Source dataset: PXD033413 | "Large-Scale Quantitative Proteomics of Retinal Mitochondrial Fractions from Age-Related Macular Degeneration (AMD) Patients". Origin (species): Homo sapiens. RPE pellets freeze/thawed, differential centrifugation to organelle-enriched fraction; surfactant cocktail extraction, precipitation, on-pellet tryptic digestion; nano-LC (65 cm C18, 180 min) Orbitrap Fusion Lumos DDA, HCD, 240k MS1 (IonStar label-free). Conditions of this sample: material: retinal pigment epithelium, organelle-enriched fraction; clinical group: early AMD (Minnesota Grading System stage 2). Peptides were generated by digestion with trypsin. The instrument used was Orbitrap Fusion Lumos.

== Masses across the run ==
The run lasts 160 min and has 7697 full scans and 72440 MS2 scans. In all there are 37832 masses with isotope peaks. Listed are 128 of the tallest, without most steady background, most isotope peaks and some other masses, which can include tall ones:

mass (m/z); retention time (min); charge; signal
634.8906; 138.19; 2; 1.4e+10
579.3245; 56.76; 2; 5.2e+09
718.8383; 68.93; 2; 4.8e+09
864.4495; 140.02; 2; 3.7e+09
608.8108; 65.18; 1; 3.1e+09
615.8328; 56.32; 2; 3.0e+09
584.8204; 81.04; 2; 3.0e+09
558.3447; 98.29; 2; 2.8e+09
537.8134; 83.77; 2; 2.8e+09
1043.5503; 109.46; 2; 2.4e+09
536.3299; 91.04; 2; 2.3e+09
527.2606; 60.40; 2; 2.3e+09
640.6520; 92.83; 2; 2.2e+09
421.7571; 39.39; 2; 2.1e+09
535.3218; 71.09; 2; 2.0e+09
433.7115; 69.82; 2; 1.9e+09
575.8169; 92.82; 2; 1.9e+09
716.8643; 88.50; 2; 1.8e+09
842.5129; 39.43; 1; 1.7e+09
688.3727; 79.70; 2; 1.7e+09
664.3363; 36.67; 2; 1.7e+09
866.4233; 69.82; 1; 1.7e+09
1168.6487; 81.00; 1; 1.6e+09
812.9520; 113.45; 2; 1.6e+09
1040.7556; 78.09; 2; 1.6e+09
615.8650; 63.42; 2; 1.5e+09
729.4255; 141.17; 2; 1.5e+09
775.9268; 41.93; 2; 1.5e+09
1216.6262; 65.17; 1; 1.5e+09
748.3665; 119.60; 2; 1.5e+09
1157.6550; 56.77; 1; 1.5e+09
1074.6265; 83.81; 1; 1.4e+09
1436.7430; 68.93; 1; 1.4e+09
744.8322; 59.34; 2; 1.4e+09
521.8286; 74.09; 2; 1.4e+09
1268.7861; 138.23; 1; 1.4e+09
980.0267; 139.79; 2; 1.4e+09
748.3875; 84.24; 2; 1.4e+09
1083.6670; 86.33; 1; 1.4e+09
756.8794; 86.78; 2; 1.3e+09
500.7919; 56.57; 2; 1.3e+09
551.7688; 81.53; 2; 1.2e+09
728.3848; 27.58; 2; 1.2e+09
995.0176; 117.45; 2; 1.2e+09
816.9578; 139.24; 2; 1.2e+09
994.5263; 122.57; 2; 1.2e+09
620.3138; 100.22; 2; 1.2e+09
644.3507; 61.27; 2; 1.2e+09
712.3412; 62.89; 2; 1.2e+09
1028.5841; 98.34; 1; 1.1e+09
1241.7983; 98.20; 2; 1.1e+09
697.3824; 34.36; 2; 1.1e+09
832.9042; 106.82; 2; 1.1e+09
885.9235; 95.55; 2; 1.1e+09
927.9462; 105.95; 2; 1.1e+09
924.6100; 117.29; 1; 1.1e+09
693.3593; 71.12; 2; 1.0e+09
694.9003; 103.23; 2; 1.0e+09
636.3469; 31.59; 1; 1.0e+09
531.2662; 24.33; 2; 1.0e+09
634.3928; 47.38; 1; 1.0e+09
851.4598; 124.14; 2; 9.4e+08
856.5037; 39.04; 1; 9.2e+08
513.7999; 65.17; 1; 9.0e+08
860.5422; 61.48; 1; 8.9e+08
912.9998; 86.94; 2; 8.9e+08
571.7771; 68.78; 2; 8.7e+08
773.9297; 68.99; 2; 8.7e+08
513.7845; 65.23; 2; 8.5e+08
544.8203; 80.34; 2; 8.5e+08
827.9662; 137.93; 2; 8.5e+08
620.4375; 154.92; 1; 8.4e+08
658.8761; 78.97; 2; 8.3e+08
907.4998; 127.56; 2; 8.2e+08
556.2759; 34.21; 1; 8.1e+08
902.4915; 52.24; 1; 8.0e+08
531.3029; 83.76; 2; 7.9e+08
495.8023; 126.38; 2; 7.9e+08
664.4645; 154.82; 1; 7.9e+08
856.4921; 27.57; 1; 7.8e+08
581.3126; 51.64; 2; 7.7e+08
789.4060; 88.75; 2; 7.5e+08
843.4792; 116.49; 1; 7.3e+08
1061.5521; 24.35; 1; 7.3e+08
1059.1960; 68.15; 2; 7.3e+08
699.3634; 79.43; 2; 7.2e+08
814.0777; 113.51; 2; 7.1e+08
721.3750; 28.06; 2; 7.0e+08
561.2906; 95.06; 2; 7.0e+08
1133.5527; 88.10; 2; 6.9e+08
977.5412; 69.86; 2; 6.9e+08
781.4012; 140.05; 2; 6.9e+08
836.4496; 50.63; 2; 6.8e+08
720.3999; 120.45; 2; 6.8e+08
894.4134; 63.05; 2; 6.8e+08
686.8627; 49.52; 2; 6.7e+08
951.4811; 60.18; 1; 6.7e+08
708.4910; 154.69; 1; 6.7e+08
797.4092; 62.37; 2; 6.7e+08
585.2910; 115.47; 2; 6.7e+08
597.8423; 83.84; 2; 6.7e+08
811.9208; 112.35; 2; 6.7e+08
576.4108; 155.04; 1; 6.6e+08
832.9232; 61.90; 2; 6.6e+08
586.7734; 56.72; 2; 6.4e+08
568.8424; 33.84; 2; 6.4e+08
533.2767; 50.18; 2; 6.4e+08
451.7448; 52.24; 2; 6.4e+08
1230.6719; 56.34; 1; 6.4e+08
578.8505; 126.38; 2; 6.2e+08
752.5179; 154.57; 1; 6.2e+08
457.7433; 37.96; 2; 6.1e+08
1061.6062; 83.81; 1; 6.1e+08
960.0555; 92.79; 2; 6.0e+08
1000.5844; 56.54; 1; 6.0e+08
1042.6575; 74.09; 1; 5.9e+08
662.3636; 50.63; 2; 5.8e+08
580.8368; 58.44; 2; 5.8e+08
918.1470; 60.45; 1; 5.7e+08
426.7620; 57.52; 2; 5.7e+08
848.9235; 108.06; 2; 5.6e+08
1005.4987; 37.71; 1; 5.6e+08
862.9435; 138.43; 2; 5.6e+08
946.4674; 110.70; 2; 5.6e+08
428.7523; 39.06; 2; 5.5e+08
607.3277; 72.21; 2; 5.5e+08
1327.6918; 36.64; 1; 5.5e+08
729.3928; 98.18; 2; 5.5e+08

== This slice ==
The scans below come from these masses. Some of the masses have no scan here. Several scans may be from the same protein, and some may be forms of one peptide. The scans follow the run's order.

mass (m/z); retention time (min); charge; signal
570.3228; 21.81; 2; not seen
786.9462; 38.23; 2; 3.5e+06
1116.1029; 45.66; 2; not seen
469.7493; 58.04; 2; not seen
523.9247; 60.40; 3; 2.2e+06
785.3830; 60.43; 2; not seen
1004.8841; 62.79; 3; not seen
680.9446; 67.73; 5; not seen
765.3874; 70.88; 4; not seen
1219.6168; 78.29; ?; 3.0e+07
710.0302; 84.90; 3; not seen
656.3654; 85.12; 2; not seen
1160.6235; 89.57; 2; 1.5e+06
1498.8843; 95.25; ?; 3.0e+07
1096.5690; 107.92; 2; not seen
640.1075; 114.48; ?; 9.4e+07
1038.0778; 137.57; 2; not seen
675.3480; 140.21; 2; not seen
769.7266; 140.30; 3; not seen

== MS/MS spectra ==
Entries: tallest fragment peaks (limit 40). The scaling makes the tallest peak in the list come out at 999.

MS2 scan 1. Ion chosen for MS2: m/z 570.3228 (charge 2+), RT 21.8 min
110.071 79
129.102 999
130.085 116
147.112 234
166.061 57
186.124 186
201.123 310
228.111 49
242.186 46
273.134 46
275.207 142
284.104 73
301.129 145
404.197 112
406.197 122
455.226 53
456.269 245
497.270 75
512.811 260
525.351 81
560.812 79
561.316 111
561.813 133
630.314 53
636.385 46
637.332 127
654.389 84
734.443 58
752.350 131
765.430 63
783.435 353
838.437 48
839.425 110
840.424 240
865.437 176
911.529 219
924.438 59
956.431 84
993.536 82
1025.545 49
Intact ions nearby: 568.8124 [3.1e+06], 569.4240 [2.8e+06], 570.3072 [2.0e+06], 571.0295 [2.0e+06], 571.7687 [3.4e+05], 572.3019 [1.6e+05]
Putative peptide: DLKEEHLKK
Confidence: 99%
Protein: 3-oxoacyl-[acyl-carrier-protein] reductase (CBR4, Q8N4T8)
Fragment ions:
110.071 79 Imm-H
129.102 999 y1-H2O
130.085 116 y1-NH3
147.112 234 y1
166.061 57 unknown
186.124 186 unknown
201.123 310 a2
228.111 49 unknown
242.186 46 int LK
273.134 46 unknown
275.207 142 y2
284.104 73 unknown
301.129 145 unknown
404.197 112 unknown
406.197 122 unknown
455.226 53 unknown
456.269 245 y7++
497.270 75 b8++
512.811 260 y8++
525.351 81 y4
560.812 79 unknown
561.316 111 parent-H2O++
561.813 133 parent-NH3++
630.314 53 unknown
636.385 46 y5-H2O
637.332 127 unknown
654.389 84 y5
734.443 58 unknown
752.350 131 b6
765.430 63 y6-H2O
783.435 353 y6
838.437 48 unknown
839.425 110 unknown
840.424 240 unknown
865.437 176 b7
911.529 219 y7
924.438 59 unknown
956.431 84 unknown
993.536 82 b8
1025.545 49 unknown

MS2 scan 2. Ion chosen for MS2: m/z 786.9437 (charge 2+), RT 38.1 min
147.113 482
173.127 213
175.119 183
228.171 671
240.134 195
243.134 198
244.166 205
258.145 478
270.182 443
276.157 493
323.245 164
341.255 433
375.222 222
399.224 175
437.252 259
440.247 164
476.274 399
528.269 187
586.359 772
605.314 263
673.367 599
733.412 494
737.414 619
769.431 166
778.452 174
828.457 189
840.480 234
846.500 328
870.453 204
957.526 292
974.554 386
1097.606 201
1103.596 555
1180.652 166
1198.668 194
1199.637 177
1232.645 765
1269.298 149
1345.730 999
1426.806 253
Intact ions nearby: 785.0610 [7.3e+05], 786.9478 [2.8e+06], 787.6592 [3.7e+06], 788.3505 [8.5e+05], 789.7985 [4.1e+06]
Putative peptide: VKLEEQLKETVEK
Confidence: 99%
Protein: GrpE protein homolog 1, mitochondrial (GRPEL1, Q9HAV7)
Fragment ions:
147.113 482 y1
173.127 213 unknown
175.119 183 unknown
228.171 671 b2
240.134 195 unknown
243.134 198 int LE
244.166 205 unknown
258.145 478 y2-H2O
270.182 443 unknown
276.157 493 y2
323.245 164 b3-H2O
341.255 433 b3
375.222 222 y3
399.224 175 unknown
437.252 259 unknown
440.247 164 unknown
476.274 399 y4
528.269 187 unknown
586.359 772 unknown
605.314 263 y5
673.367 599 y11++
733.412 494 y6
737.414 619 y12++
769.431 166 unknown
778.452 174 unknown
828.457 189 unknown
840.480 234 b7
846.500 328 y7
870.453 204 unknown
957.526 292 y8-NH3
974.554 386 y8
1097.606 201 b9
1103.596 555 y9
1180.652 166 b10-H2O
1198.668 194 b10
1199.637 177 unknown
1232.645 765 y10
1269.298 149 unknown
1345.730 999 y11
1426.806 253 unknown

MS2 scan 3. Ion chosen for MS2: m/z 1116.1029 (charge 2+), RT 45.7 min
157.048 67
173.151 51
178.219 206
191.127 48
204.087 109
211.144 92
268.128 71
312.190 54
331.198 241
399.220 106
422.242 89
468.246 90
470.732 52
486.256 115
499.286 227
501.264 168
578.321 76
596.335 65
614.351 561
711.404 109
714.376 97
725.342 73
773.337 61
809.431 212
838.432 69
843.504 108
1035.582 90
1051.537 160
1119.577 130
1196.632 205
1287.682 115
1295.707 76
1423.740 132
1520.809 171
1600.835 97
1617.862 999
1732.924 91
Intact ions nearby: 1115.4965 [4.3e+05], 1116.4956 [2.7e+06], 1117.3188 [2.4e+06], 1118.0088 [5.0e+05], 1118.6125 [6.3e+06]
Putative peptide: LPTSSKPPGAVPSNALTNPAPSK
Confidence: 99%
Protein: Mitochondrial antiviral-signaling protein (MAVS, Q7Z434)
Fragment ions:
157.048 67 unknown
173.151 51 unknown
178.219 206 unknown
191.127 48 unknown
204.087 109 unknown
211.144 92 b2
268.128 71 unknown
312.190 54 b3
331.198 241 y3
399.220 106 b4
422.242 89 int PPGAV
468.246 90 b5-H2O
470.732 52 unknown
486.256 115 b5
499.286 227 y5
501.264 168 int PTSSK
578.321 76 unknown
596.335 65 b6-H2O
614.351 561 b6
711.404 109 b7
714.376 97 y7
725.342 73 unknown
773.337 61 unknown
809.431 212 y17++
838.432 69 unknown
843.504 108 unknown
1035.582 90 b11
1051.537 160 unknown
1119.577 130 unknown
1196.632 205 y12
1287.682 115 unknown
1295.707 76 y13
1423.740 132 y15
1520.809 171 y16
1600.835 97 y17-NH3
1617.862 999 y17
1732.924 91 b18

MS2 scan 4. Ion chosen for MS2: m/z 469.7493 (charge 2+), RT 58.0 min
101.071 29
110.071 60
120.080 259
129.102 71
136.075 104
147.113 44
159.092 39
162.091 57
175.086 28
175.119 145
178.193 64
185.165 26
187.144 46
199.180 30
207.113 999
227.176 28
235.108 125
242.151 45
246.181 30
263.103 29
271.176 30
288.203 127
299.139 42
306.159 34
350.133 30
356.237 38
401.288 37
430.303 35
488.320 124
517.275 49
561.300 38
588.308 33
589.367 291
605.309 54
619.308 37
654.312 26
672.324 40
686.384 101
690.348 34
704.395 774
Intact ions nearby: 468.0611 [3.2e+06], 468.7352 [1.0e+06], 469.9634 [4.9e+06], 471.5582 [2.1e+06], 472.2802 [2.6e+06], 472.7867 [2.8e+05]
Putative peptide: SFDTSLIR
Confidence: 99%
Protein: Renin receptor (ATP6AP2, O75787)
Fragment ions:
101.071 29 unknown
110.071 60 unknown
120.080 259 Imm-F
129.102 71 unknown
136.075 104 unknown
147.113 44 unknown
159.092 39 unknown
162.091 57 unknown
175.086 28 unknown
175.119 145 y1
178.193 64 unknown
185.165 26 unknown
187.144 46 unknown
199.180 30 int LI-CO
207.113 999 a2
227.176 28 int LI
235.108 125 b2
242.151 45 unknown
246.181 30 unknown
263.103 29 int FD
271.176 30 y2-NH3
288.203 127 y2
299.139 42 unknown
306.159 34 unknown
350.133 30 b3
356.237 38 unknown
401.288 37 y3
430.303 35 unknown
488.320 124 y4
517.275 49 unknown
561.300 38 unknown
588.308 33 unknown
589.367 291 y5
605.309 54 unknown
619.308 37 unknown
654.312 26 unknown
672.324 40 unknown
686.384 101 y6-H2O
690.348 34 unknown
704.395 774 y6

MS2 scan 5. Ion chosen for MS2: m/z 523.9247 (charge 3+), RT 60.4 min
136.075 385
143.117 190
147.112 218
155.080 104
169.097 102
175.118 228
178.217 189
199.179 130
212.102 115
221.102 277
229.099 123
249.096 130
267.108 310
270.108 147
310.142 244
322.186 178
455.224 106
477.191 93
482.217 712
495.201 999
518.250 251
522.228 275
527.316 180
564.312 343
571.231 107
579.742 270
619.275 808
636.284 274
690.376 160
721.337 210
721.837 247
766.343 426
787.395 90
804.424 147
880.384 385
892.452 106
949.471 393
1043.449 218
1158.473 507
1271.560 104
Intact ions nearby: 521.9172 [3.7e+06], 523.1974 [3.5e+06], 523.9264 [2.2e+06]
Putative peptide: KGLIDYNFHC(cam)FR
Confidence: 99%
Protein: Ras-related GTP-binding protein C (RRAGC, Q9HB90) (or a close relative)
Fragment ions:
136.075 385 Imm-Y
143.117 190 unknown
147.112 218 unknown
155.080 104 unknown
169.097 102 b2-NH3
175.118 228 y1
178.217 189 unknown
199.179 130 unknown
212.102 115 unknown
221.102 277 unknown
229.099 123 unknown
249.096 130 unknown
267.108 310 unknown
270.108 147 unknown
310.142 244 y4++
322.186 178 y2
455.224 106 unknown
477.191 93 unknown
482.217 712 y3
495.201 999 unknown
518.250 251 parent-NH3+++
522.228 275 y7++
527.316 180 b5
564.312 343 unknown
571.231 107 y8-NH3++
579.742 270 y8++
619.275 808 y4
636.284 274 y9++
690.376 160 b6
721.337 210 y11++
721.837 247 y11++ 13C
766.343 426 y5
787.395 90 b7-NH3
804.424 147 b7
880.384 385 y6
892.452 106 unknown
949.471 393 unknown
1043.449 218 y7
1158.473 507 y8
1271.560 104 y9

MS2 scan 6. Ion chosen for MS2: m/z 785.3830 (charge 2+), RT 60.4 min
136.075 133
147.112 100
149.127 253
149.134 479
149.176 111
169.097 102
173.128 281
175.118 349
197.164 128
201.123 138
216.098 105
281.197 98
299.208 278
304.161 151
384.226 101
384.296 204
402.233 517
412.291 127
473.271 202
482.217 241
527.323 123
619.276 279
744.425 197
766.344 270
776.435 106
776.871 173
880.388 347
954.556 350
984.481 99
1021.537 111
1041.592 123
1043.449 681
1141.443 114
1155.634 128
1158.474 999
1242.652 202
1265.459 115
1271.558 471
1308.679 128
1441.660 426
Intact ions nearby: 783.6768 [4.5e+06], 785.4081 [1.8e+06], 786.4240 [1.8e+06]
The same neutral mass as scan 5, in a different charge state and at about the same time. The peaks in common include that scan's y1, y3, y4, y5, y6, y7, y8 and y9.
Putative peptide: KGLIDYNFHC(cam)FR
Confidence: 99%
Protein: Ras-related GTP-binding protein C (RRAGC, Q9HB90) (or a close relative)
Fragment ions:
136.075 133 Imm-Y
147.112 100 unknown
149.127 253 unknown
149.134 479 unknown
149.176 111 unknown
169.097 102 b2-NH3
173.128 281 unknown
175.118 349 y1
197.164 128 unknown
201.123 138 unknown
216.098 105 unknown
281.197 98 b3-H2O
299.208 278 b3
304.161 151 unknown
384.226 101 unknown
384.296 204 a4
402.233 517 unknown
412.291 127 b4
473.271 202 unknown
482.217 241 y3
527.323 123 b5
619.276 279 y4
744.425 197 unknown
766.344 270 y5
776.435 106 unknown
776.871 173 parent-NH3++
880.388 347 y6
954.556 350 unknown
984.481 99 unknown
1021.537 111 unknown
1041.592 123 unknown
1043.449 681 y7
1141.443 114 y8-NH3
1155.634 128 unknown
1158.474 999 y8
1242.652 202 unknown
1265.459 115 unknown
1271.558 471 y9
1308.679 128 unknown
1441.660 426 y11
Probably co-isolated: TVQSNSPISALAPTGK/2 at m/z 785.92, with y1 147.112, b2 201.123, y4 402.233, y5 473.271, y8 744.425, y10 954.556, y11 1041.592, y12 1155.634

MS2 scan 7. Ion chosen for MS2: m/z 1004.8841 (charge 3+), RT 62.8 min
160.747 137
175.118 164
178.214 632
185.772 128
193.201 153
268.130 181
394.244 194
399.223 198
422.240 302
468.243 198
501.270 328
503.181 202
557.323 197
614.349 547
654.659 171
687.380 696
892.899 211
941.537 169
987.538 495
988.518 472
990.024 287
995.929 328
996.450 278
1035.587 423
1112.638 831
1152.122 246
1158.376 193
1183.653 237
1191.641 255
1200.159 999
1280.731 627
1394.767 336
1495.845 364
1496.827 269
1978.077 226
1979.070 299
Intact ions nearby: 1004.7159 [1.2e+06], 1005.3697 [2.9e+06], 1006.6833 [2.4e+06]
Compared with scan 3, this peptide measures about 781.44 Da heavier. Shared peaks include that scan's b4, b6 and b11. Moved by the same mass, divided by the ion's charge: scan 3's y3 to 1112.638 (y10 here), y5 to 1280.731 (y12 here), y7 to 1495.845 (y14 here), y12 to 1978.077 (y19 here), y17++ to 1200.159 (y24++ here).
Putative peptide: LPTSSKPPGAVPSNALTNPAPSKLPINSTR
Confidence: 90%
Protein: Mitochondrial antiviral-signaling protein (MAVS, Q7Z434)
Fragment ions:
160.747 137 unknown
175.118 164 y1
178.214 632 unknown
185.772 128 unknown
193.201 153 unknown
268.130 181 unknown
394.244 194 unknown
399.223 198 b4
422.240 302 int PPGAV
468.243 198 b5-H2O
501.270 328 int PTSSK
503.181 202 unknown
557.323 197 unknown
614.349 547 b6
654.659 171 unknown
687.380 696 y6
892.899 211 unknown
941.537 169 unknown
987.538 495 unknown
988.518 472 unknown
990.024 287 unknown
995.929 328 unknown
996.450 278 unknown
1035.587 423 b11
1112.638 831 y10
1152.122 246 unknown
1158.376 193 unknown
1183.653 237 unknown
1191.641 255 y24-NH3++
1200.159 999 y24++
1280.731 627 y12
1394.767 336 y13
1495.845 364 y14
1496.827 269 unknown
1978.077 226 y19
1979.070 299 y19 13C

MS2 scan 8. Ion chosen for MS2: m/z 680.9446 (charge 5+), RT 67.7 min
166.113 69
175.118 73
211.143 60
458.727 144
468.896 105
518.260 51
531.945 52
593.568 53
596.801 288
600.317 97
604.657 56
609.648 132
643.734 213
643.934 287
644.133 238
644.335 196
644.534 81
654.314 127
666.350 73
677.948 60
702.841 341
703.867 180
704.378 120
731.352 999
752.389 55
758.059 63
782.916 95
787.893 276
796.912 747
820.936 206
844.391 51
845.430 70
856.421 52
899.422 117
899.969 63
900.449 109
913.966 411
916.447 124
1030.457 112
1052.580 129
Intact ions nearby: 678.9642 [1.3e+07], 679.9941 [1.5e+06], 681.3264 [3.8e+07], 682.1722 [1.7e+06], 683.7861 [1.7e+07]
Putative peptide: ADFREPNAEVPRPIPHIGPDYIPTEEERR
Confidence: 90%
Protein: OCIA domain-containing protein 1 (OCIAD1, Q9NX40)
Fragment ions:
166.113 69 y2++
175.118 73 y1
211.143 60 int PI
458.727 144 y7++
468.896 105 y11+++
518.260 51 unknown
531.945 52 unknown
593.568 53 unknown
596.801 288 y9++
600.317 97 unknown
604.657 56 unknown
609.648 132 b16+++
643.734 213 y27^5
643.934 287 y27^5 13C
644.133 238 y27^5 13C2
644.335 196 y27^5 13C3
644.534 81 unknown
654.314 127 y10++
666.350 73 b18+++
677.948 60 unknown
702.841 341 y11++
703.867 180 unknown
704.378 120 unknown
731.352 999 y12++
752.389 55 unknown
758.059 63 y19+++
782.916 95 unknown
787.893 276 y13++
796.912 747 b14++
820.936 206 unknown
844.391 51 unknown
845.430 70 b15++
856.421 52 y14++
899.422 117 y7-NH3
899.969 63 unknown
900.449 109 unknown
913.966 411 b16++
916.447 124 y7
1030.457 112 b9
1052.580 129 unknown

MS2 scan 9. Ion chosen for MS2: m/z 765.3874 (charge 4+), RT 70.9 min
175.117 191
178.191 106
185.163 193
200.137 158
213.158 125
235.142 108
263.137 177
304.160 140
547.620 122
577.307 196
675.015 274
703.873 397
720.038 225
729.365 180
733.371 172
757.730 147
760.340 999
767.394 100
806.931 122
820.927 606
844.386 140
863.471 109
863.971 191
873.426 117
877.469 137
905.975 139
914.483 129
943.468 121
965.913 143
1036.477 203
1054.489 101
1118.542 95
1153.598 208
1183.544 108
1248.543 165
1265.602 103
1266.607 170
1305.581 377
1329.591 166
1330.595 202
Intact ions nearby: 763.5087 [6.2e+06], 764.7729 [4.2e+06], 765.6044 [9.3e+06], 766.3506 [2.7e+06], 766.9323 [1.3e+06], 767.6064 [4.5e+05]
Putative peptide: FREPNAEVPRPIPHIGPDYIPTEEER
Confidence: 90%
Protein: OCIA domain-containing protein 1 (OCIAD1, Q9NX40)
Fragment ions:
175.117 191 y1
178.191 106 unknown
185.163 193 unknown
200.137 158 unknown
213.158 125 unknown
235.142 108 unknown
263.137 177 unknown
304.160 140 y2
547.620 122 b14+++
577.307 196 unknown
675.015 274 b18+++
703.873 397 b12++
720.038 225 unknown
729.365 180 b19+++
733.371 172 unknown
757.730 147 unknown
760.340 999 y6
767.394 100 unknown
806.931 122 unknown
820.927 606 b14++
844.386 140 b7
863.471 109 unknown
863.971 191 unknown
873.426 117 y7
877.469 137 b15++
905.975 139 b16++
914.483 129 unknown
943.468 121 unknown
965.913 143 unknown
1036.477 203 y8
1054.489 101 unknown
1118.542 95 unknown
1153.598 208 unknown
1183.544 108 unknown
1248.543 165 unknown
1265.602 103 unknown
1266.607 170 unknown
1305.581 377 y11
1329.591 166 unknown
1330.595 202 unknown

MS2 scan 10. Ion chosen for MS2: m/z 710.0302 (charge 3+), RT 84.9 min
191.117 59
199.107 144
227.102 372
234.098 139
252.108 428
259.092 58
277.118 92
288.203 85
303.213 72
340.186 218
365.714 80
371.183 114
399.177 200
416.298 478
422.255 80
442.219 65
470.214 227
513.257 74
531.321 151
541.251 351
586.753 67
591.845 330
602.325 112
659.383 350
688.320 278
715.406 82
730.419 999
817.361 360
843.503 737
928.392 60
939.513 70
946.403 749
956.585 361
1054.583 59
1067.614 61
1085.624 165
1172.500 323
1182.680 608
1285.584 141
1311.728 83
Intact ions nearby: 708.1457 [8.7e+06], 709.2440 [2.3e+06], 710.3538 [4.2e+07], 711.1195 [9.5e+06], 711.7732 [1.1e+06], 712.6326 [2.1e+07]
Putative peptide: GGHFAAFEEPELLAQDIRK
Confidence: 99%
Protein: Epoxide hydrolase 1 (EPHX1, P07099)
Fragment ions:
191.117 59 unknown
199.107 144 int EP-CO
227.102 372 int EP
234.098 139 b3-H2O
252.108 428 b3
259.092 58 int EE
277.118 92 int FE
288.203 85 unknown
303.213 72 y2
340.186 218 int PEL
365.714 80 y6++
371.183 114 a4
399.177 200 b4
416.298 478 y3
422.255 80 y7++
442.219 65 a5
470.214 227 b5
513.257 74 a6
531.321 151 y4
541.251 351 b6
586.753 67 b11++
591.845 330 y10++
602.325 112 unknown
659.383 350 y5
688.320 278 b7
715.406 82 unknown
730.419 999 y6
817.361 360 b8
843.503 737 y7
928.392 60 b9-H2O
939.513 70 unknown
946.403 749 b9
956.585 361 y8
1054.583 59 unknown
1067.614 61 y9-H2O
1085.624 165 y9
1172.500 323 b11
1182.680 608 y10
1285.584 141 b12
1311.728 83 y11

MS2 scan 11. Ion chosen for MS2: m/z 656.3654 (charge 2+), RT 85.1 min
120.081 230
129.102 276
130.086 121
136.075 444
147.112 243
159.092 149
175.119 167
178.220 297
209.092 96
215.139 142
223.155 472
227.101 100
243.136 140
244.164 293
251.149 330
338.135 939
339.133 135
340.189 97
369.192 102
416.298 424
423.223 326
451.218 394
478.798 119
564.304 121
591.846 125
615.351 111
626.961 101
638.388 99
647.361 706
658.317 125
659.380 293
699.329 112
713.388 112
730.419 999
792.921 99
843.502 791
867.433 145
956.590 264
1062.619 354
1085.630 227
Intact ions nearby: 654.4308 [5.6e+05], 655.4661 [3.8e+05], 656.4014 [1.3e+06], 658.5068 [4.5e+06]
Relative to scan 10, the neutral mass is about 816.35 Da lighter. Shared peaks include scan 10's y3, y5, y6, y7, y8, y9 and y10++.
Putative peptide: EPELLAQDIRK
Confidence: 99%
Protein: Epoxide hydrolase 1 (EPHX1, P07099)
Fragment ions:
120.081 230 unknown
129.102 276 y1-H2O
130.086 121 y1-NH3
136.075 444 unknown
147.112 243 y1
159.092 149 unknown
175.119 167 unknown
178.220 297 unknown
209.092 96 b2-H2O
215.139 142 int EL-CO
223.155 472 unknown
227.101 100 b2
243.136 140 int EL
244.164 293 unknown
251.149 330 unknown
338.135 939 b3-H2O
339.133 135 unknown
340.189 97 int PEL
369.192 102 unknown
416.298 424 y3
423.223 326 unknown
451.218 394 b4-H2O
478.798 119 y8++
564.304 121 b5-H2O
591.846 125 y10++
615.351 111 unknown
626.961 101 unknown
638.388 99 unknown
647.361 706 parent-H2O++
658.317 125 unknown
659.380 293 y5
699.329 112 unknown
713.388 112 y6-NH3
730.419 999 y6
792.921 99 unknown
843.502 791 y7
867.433 145 unknown
956.590 264 y8
1062.619 354 unknown
1085.630 227 y9

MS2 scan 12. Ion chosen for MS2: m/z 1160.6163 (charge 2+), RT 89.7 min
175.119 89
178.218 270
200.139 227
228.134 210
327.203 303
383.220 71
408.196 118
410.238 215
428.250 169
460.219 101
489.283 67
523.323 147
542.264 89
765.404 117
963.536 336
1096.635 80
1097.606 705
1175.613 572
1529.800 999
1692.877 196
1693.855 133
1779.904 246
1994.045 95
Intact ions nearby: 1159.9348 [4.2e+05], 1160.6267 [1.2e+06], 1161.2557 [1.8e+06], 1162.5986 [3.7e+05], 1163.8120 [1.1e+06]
Putative peptide: NLVTISYPSGIPDGQLQAYRK
Confidence: 90%
Protein: Ufm1-specific protease 2 (UFSP2, Q9NUQ7)
Fragment ions:
175.119 89 unknown
178.218 270 unknown
200.139 227 a2
228.134 210 b2
327.203 303 b3
383.220 71 unknown
408.196 118 unknown
410.238 215 b4-H2O
428.250 169 b4
460.219 101 unknown
489.283 67 unknown
523.323 147 b5-H2O
542.264 89 unknown
765.404 117 y14++
963.536 336 y8
1096.635 80 unknown
1097.606 705 unknown
1175.613 572 y10
1529.800 999 y14
1692.877 196 y15
1693.855 133 unknown
1779.904 246 y16
1994.045 95 y18

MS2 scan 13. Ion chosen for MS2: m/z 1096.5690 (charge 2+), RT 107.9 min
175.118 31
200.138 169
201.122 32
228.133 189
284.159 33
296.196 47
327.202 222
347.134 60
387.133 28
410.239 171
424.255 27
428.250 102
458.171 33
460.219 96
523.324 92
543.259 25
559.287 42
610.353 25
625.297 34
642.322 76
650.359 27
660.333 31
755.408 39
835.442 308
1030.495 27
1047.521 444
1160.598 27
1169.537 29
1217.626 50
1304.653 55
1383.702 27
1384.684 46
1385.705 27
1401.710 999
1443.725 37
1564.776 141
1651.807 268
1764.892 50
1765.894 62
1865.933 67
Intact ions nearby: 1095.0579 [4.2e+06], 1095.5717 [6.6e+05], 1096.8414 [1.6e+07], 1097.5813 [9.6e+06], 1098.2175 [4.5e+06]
Relative to scan 12, this peptide measures about 128.09 Da lighter. Recurring here: scan 12's b2, b3 and b4. Moved by the same mass: scan 12's y8 to 835.442 (y7 here), y10 to 1047.521 (y9 here), y14 to 1401.710 (y13 here), y15 to 1564.776 (y14 here), y16 to 1651.807 (y15 here).
Putative peptide: NLVTISYPSGIPDGQLQAYR
Confidence: 99%
Protein: Ufm1-specific protease 2 (UFSP2, Q9NUQ7)
Fragment ions:
175.118 31 y1
200.138 169 a2
201.122 32 int VT
228.133 189 b2
284.159 33 unknown
296.196 47 unknown
327.202 222 b3
347.134 60 unknown
387.133 28 unknown
410.239 171 b4-H2O
424.255 27 unknown
428.250 102 b4
458.171 33 unknown
460.219 96 unknown
523.324 92 b5-H2O
543.259 25 unknown
559.287 42 unknown
610.353 25 b6-H2O
625.297 34 unknown
642.322 76 unknown
650.359 27 y5
660.333 31 unknown
755.408 39 unknown
835.442 308 y7
1030.495 27 y9-NH3
1047.521 444 y9
1160.598 27 y10
1169.537 29 unknown
1217.626 50 y11
1304.653 55 y12
1383.702 27 y13-H2O
1384.684 46 y13-NH3
1385.705 27 unknown
1401.710 999 y13
1443.725 37 unknown
1564.776 141 y14
1651.807 268 y15
1764.892 50 y16
1765.894 62 b17-H2O
1865.933 67 y17

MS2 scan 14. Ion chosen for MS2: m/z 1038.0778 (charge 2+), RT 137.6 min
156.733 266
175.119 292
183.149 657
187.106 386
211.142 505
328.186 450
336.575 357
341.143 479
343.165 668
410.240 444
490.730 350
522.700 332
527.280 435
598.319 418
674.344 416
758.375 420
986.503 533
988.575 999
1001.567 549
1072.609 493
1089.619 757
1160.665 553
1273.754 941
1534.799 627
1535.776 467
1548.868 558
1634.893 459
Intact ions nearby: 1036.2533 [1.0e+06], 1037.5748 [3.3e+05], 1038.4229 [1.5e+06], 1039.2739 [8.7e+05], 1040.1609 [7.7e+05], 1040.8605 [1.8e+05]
Putative peptide: GGLDLAFQLATPNEIFLKK
Confidence: 90%
Protein: Ufm1-specific protease 2 (UFSP2, Q9NUQ7)
Fragment ions:
156.733 266 unknown
175.119 292 unknown
183.149 657 unknown
187.106 386 unknown
211.142 505 unknown
328.186 450 unknown
336.575 357 unknown
341.143 479 int PNE
343.165 668 b4
410.240 444 unknown
490.730 350 unknown
522.700 332 unknown
527.280 435 b6
598.319 418 unknown
674.344 416 b7
758.375 420 unknown
986.503 533 unknown
988.575 999 y8
1001.567 549 unknown
1072.609 493 y9-NH3
1089.619 757 y9
1160.665 553 y10
1273.754 941 y11
1534.799 627 unknown
1535.776 467 unknown
1548.868 558 y13
1634.893 459 unknown

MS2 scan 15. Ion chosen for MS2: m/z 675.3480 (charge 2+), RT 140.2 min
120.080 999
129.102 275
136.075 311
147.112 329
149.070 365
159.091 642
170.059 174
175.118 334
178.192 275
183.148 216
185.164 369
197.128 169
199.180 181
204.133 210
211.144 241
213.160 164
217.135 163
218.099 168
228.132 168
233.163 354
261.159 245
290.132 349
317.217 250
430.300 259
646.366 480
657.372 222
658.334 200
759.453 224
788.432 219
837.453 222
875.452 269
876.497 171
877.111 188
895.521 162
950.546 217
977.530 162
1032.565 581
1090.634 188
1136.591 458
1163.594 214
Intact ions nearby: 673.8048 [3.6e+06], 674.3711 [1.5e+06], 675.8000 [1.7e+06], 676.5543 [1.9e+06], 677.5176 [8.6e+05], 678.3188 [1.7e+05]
Putative peptide: WMSWESILLGK
Confidence: 99%
Protein: Discoidin domain-containing receptor 2 (DDR2, Q16832)
Fragment ions:
120.080 999 unknown
129.102 275 y1-H2O
136.075 311 unknown
147.112 329 y1
149.070 365 unknown
159.091 642 Imm-W
170.059 174 unknown
175.118 334 unknown
178.192 275 unknown
183.148 216 unknown
185.164 369 unknown
197.128 169 unknown
199.180 181 unknown
204.133 210 y2
211.144 241 unknown
213.160 164 unknown
217.135 163 unknown
218.099 168 unknown
228.132 168 unknown
233.163 354 unknown
261.159 245 unknown
290.132 349 a2
317.217 250 y3
430.300 259 y4
646.366 480 unknown
657.372 222 unknown
658.334 200 unknown
759.453 224 y7
788.432 219 unknown
837.453 222 unknown
875.452 269 unknown
876.497 171 unknown
877.111 188 unknown
895.521 162 unknown
950.546 217 unknown
977.530 162 unknown
1032.565 581 y9
1090.634 188 unknown
1136.591 458 unknown
1163.594 214 unknown

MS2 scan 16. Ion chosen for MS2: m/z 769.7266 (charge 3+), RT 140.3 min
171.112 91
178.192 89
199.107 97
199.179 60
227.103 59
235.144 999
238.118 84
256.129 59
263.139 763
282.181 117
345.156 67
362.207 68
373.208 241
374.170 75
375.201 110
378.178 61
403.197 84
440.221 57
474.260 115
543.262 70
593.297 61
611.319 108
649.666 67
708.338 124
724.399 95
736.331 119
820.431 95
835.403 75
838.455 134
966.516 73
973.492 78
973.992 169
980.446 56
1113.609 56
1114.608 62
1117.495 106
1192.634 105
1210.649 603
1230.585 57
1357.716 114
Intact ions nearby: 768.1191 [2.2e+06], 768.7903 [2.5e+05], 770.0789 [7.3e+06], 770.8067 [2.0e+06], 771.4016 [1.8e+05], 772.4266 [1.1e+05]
Putative peptide: VYVPTGFS(fo)AFPFELLHTPEK
Confidence: 60%
Alternatives: VYVPT(fo)GFSAFPFELLHTPEK, probability 25%
Too few site-determining ions to place the modification firmly.
Protein: Epoxide hydrolase 1 (EPHX1, P07099)
Fragment ions, assuming the first:
171.112 91 int PT-CO
178.192 89 unknown
199.107 97 int PT
199.179 60 unknown
227.103 59 int PE
235.144 999 a2
238.118 84 int PTG-H2O
256.129 59 int PTG
263.139 763 b2
282.181 117 unknown
345.156 67 unknown
362.207 68 b3
373.208 241 y3
374.170 75 int PFE
375.201 110 unknown
378.178 61 unknown
403.197 84 int PTGF
440.221 57 unknown
474.260 115 y4
543.262 70 unknown
593.297 61 y5-H2O
611.319 108 y5
649.666 67 unknown
708.338 124 unknown
724.399 95 y6
736.331 119 unknown
820.431 95 unknown
835.403 75 unknown
838.455 134 unknown
966.516 73 y8
973.492 78 y17++
973.992 169 y17++ 13C
980.446 56 unknown
1113.609 56 y9
1114.608 62 y9 13C
1117.495 106 unknown
1192.634 105 y10-H2O
1210.649 603 y10
1230.585 57 unknown
1357.716 114 y11

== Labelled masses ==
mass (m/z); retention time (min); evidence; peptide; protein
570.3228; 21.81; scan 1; DLKEEHLKK; CBR4
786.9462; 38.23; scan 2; VKLEEQLKETVEK; GRPEL1
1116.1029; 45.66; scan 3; LPTSSKPPGAVPSNALTNPAPSK; MAVS
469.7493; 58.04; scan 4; SFDTSLIR; ATP6AP2
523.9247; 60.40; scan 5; KGLIDYNFHC(cam)FR; RRAGC (or a close relative)
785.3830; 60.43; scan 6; KGLIDYNFHC(cam)FR; RRAGC (or a close relative)
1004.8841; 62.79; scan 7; LPTSSKPPGAVPSNALTNPAPSKLPINSTR; MAVS
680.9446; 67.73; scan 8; ADFREPNAEVPRPIPHIGPDYIPTEEERR; OCIAD1
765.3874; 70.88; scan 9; FREPNAEVPRPIPHIGPDYIPTEEER; OCIAD1
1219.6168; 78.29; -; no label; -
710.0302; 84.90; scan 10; GGHFAAFEEPELLAQDIRK; EPHX1
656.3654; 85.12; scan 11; EPELLAQDIRK; EPHX1
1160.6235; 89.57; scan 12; NLVTISYPSGIPDGQLQAYRK; UFSP2
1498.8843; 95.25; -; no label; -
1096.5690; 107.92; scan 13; NLVTISYPSGIPDGQLQAYR; UFSP2
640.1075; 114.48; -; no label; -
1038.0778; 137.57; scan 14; GGLDLAFQLATPNEIFLKK; UFSP2
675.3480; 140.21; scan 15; WMSWESILLGK; DDR2
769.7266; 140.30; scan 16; VYVPTGFS(fo)AFPFELLHTPEK (site uncertain); EPHX1

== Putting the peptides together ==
- Scans 3 and 7: 2 peptides of Mitochondrial antiviral-signaling protein (MAVS, Q7Z434). These scans cover residues 326-355 of its 540 residues.
- Scans 8 and 9: 2 peptides of OCIA domain-containing protein 1 (OCIAD1, Q9NX40). These scans cover residues 5-33 of its 245 residues.
- Scans 10, 11 and 16: 3 peptides of Epoxide hydrolase 1 (EPHX1, P07099). These scans cover residues 392-411 and 429-447 of its 455 residues.
- Scans 12, 13 and 14: 3 peptides of Ufm1-specific protease 2 (UFSP2, Q9NUQ7). These scans cover residues 15-33 and 208-228 of its 469 residues.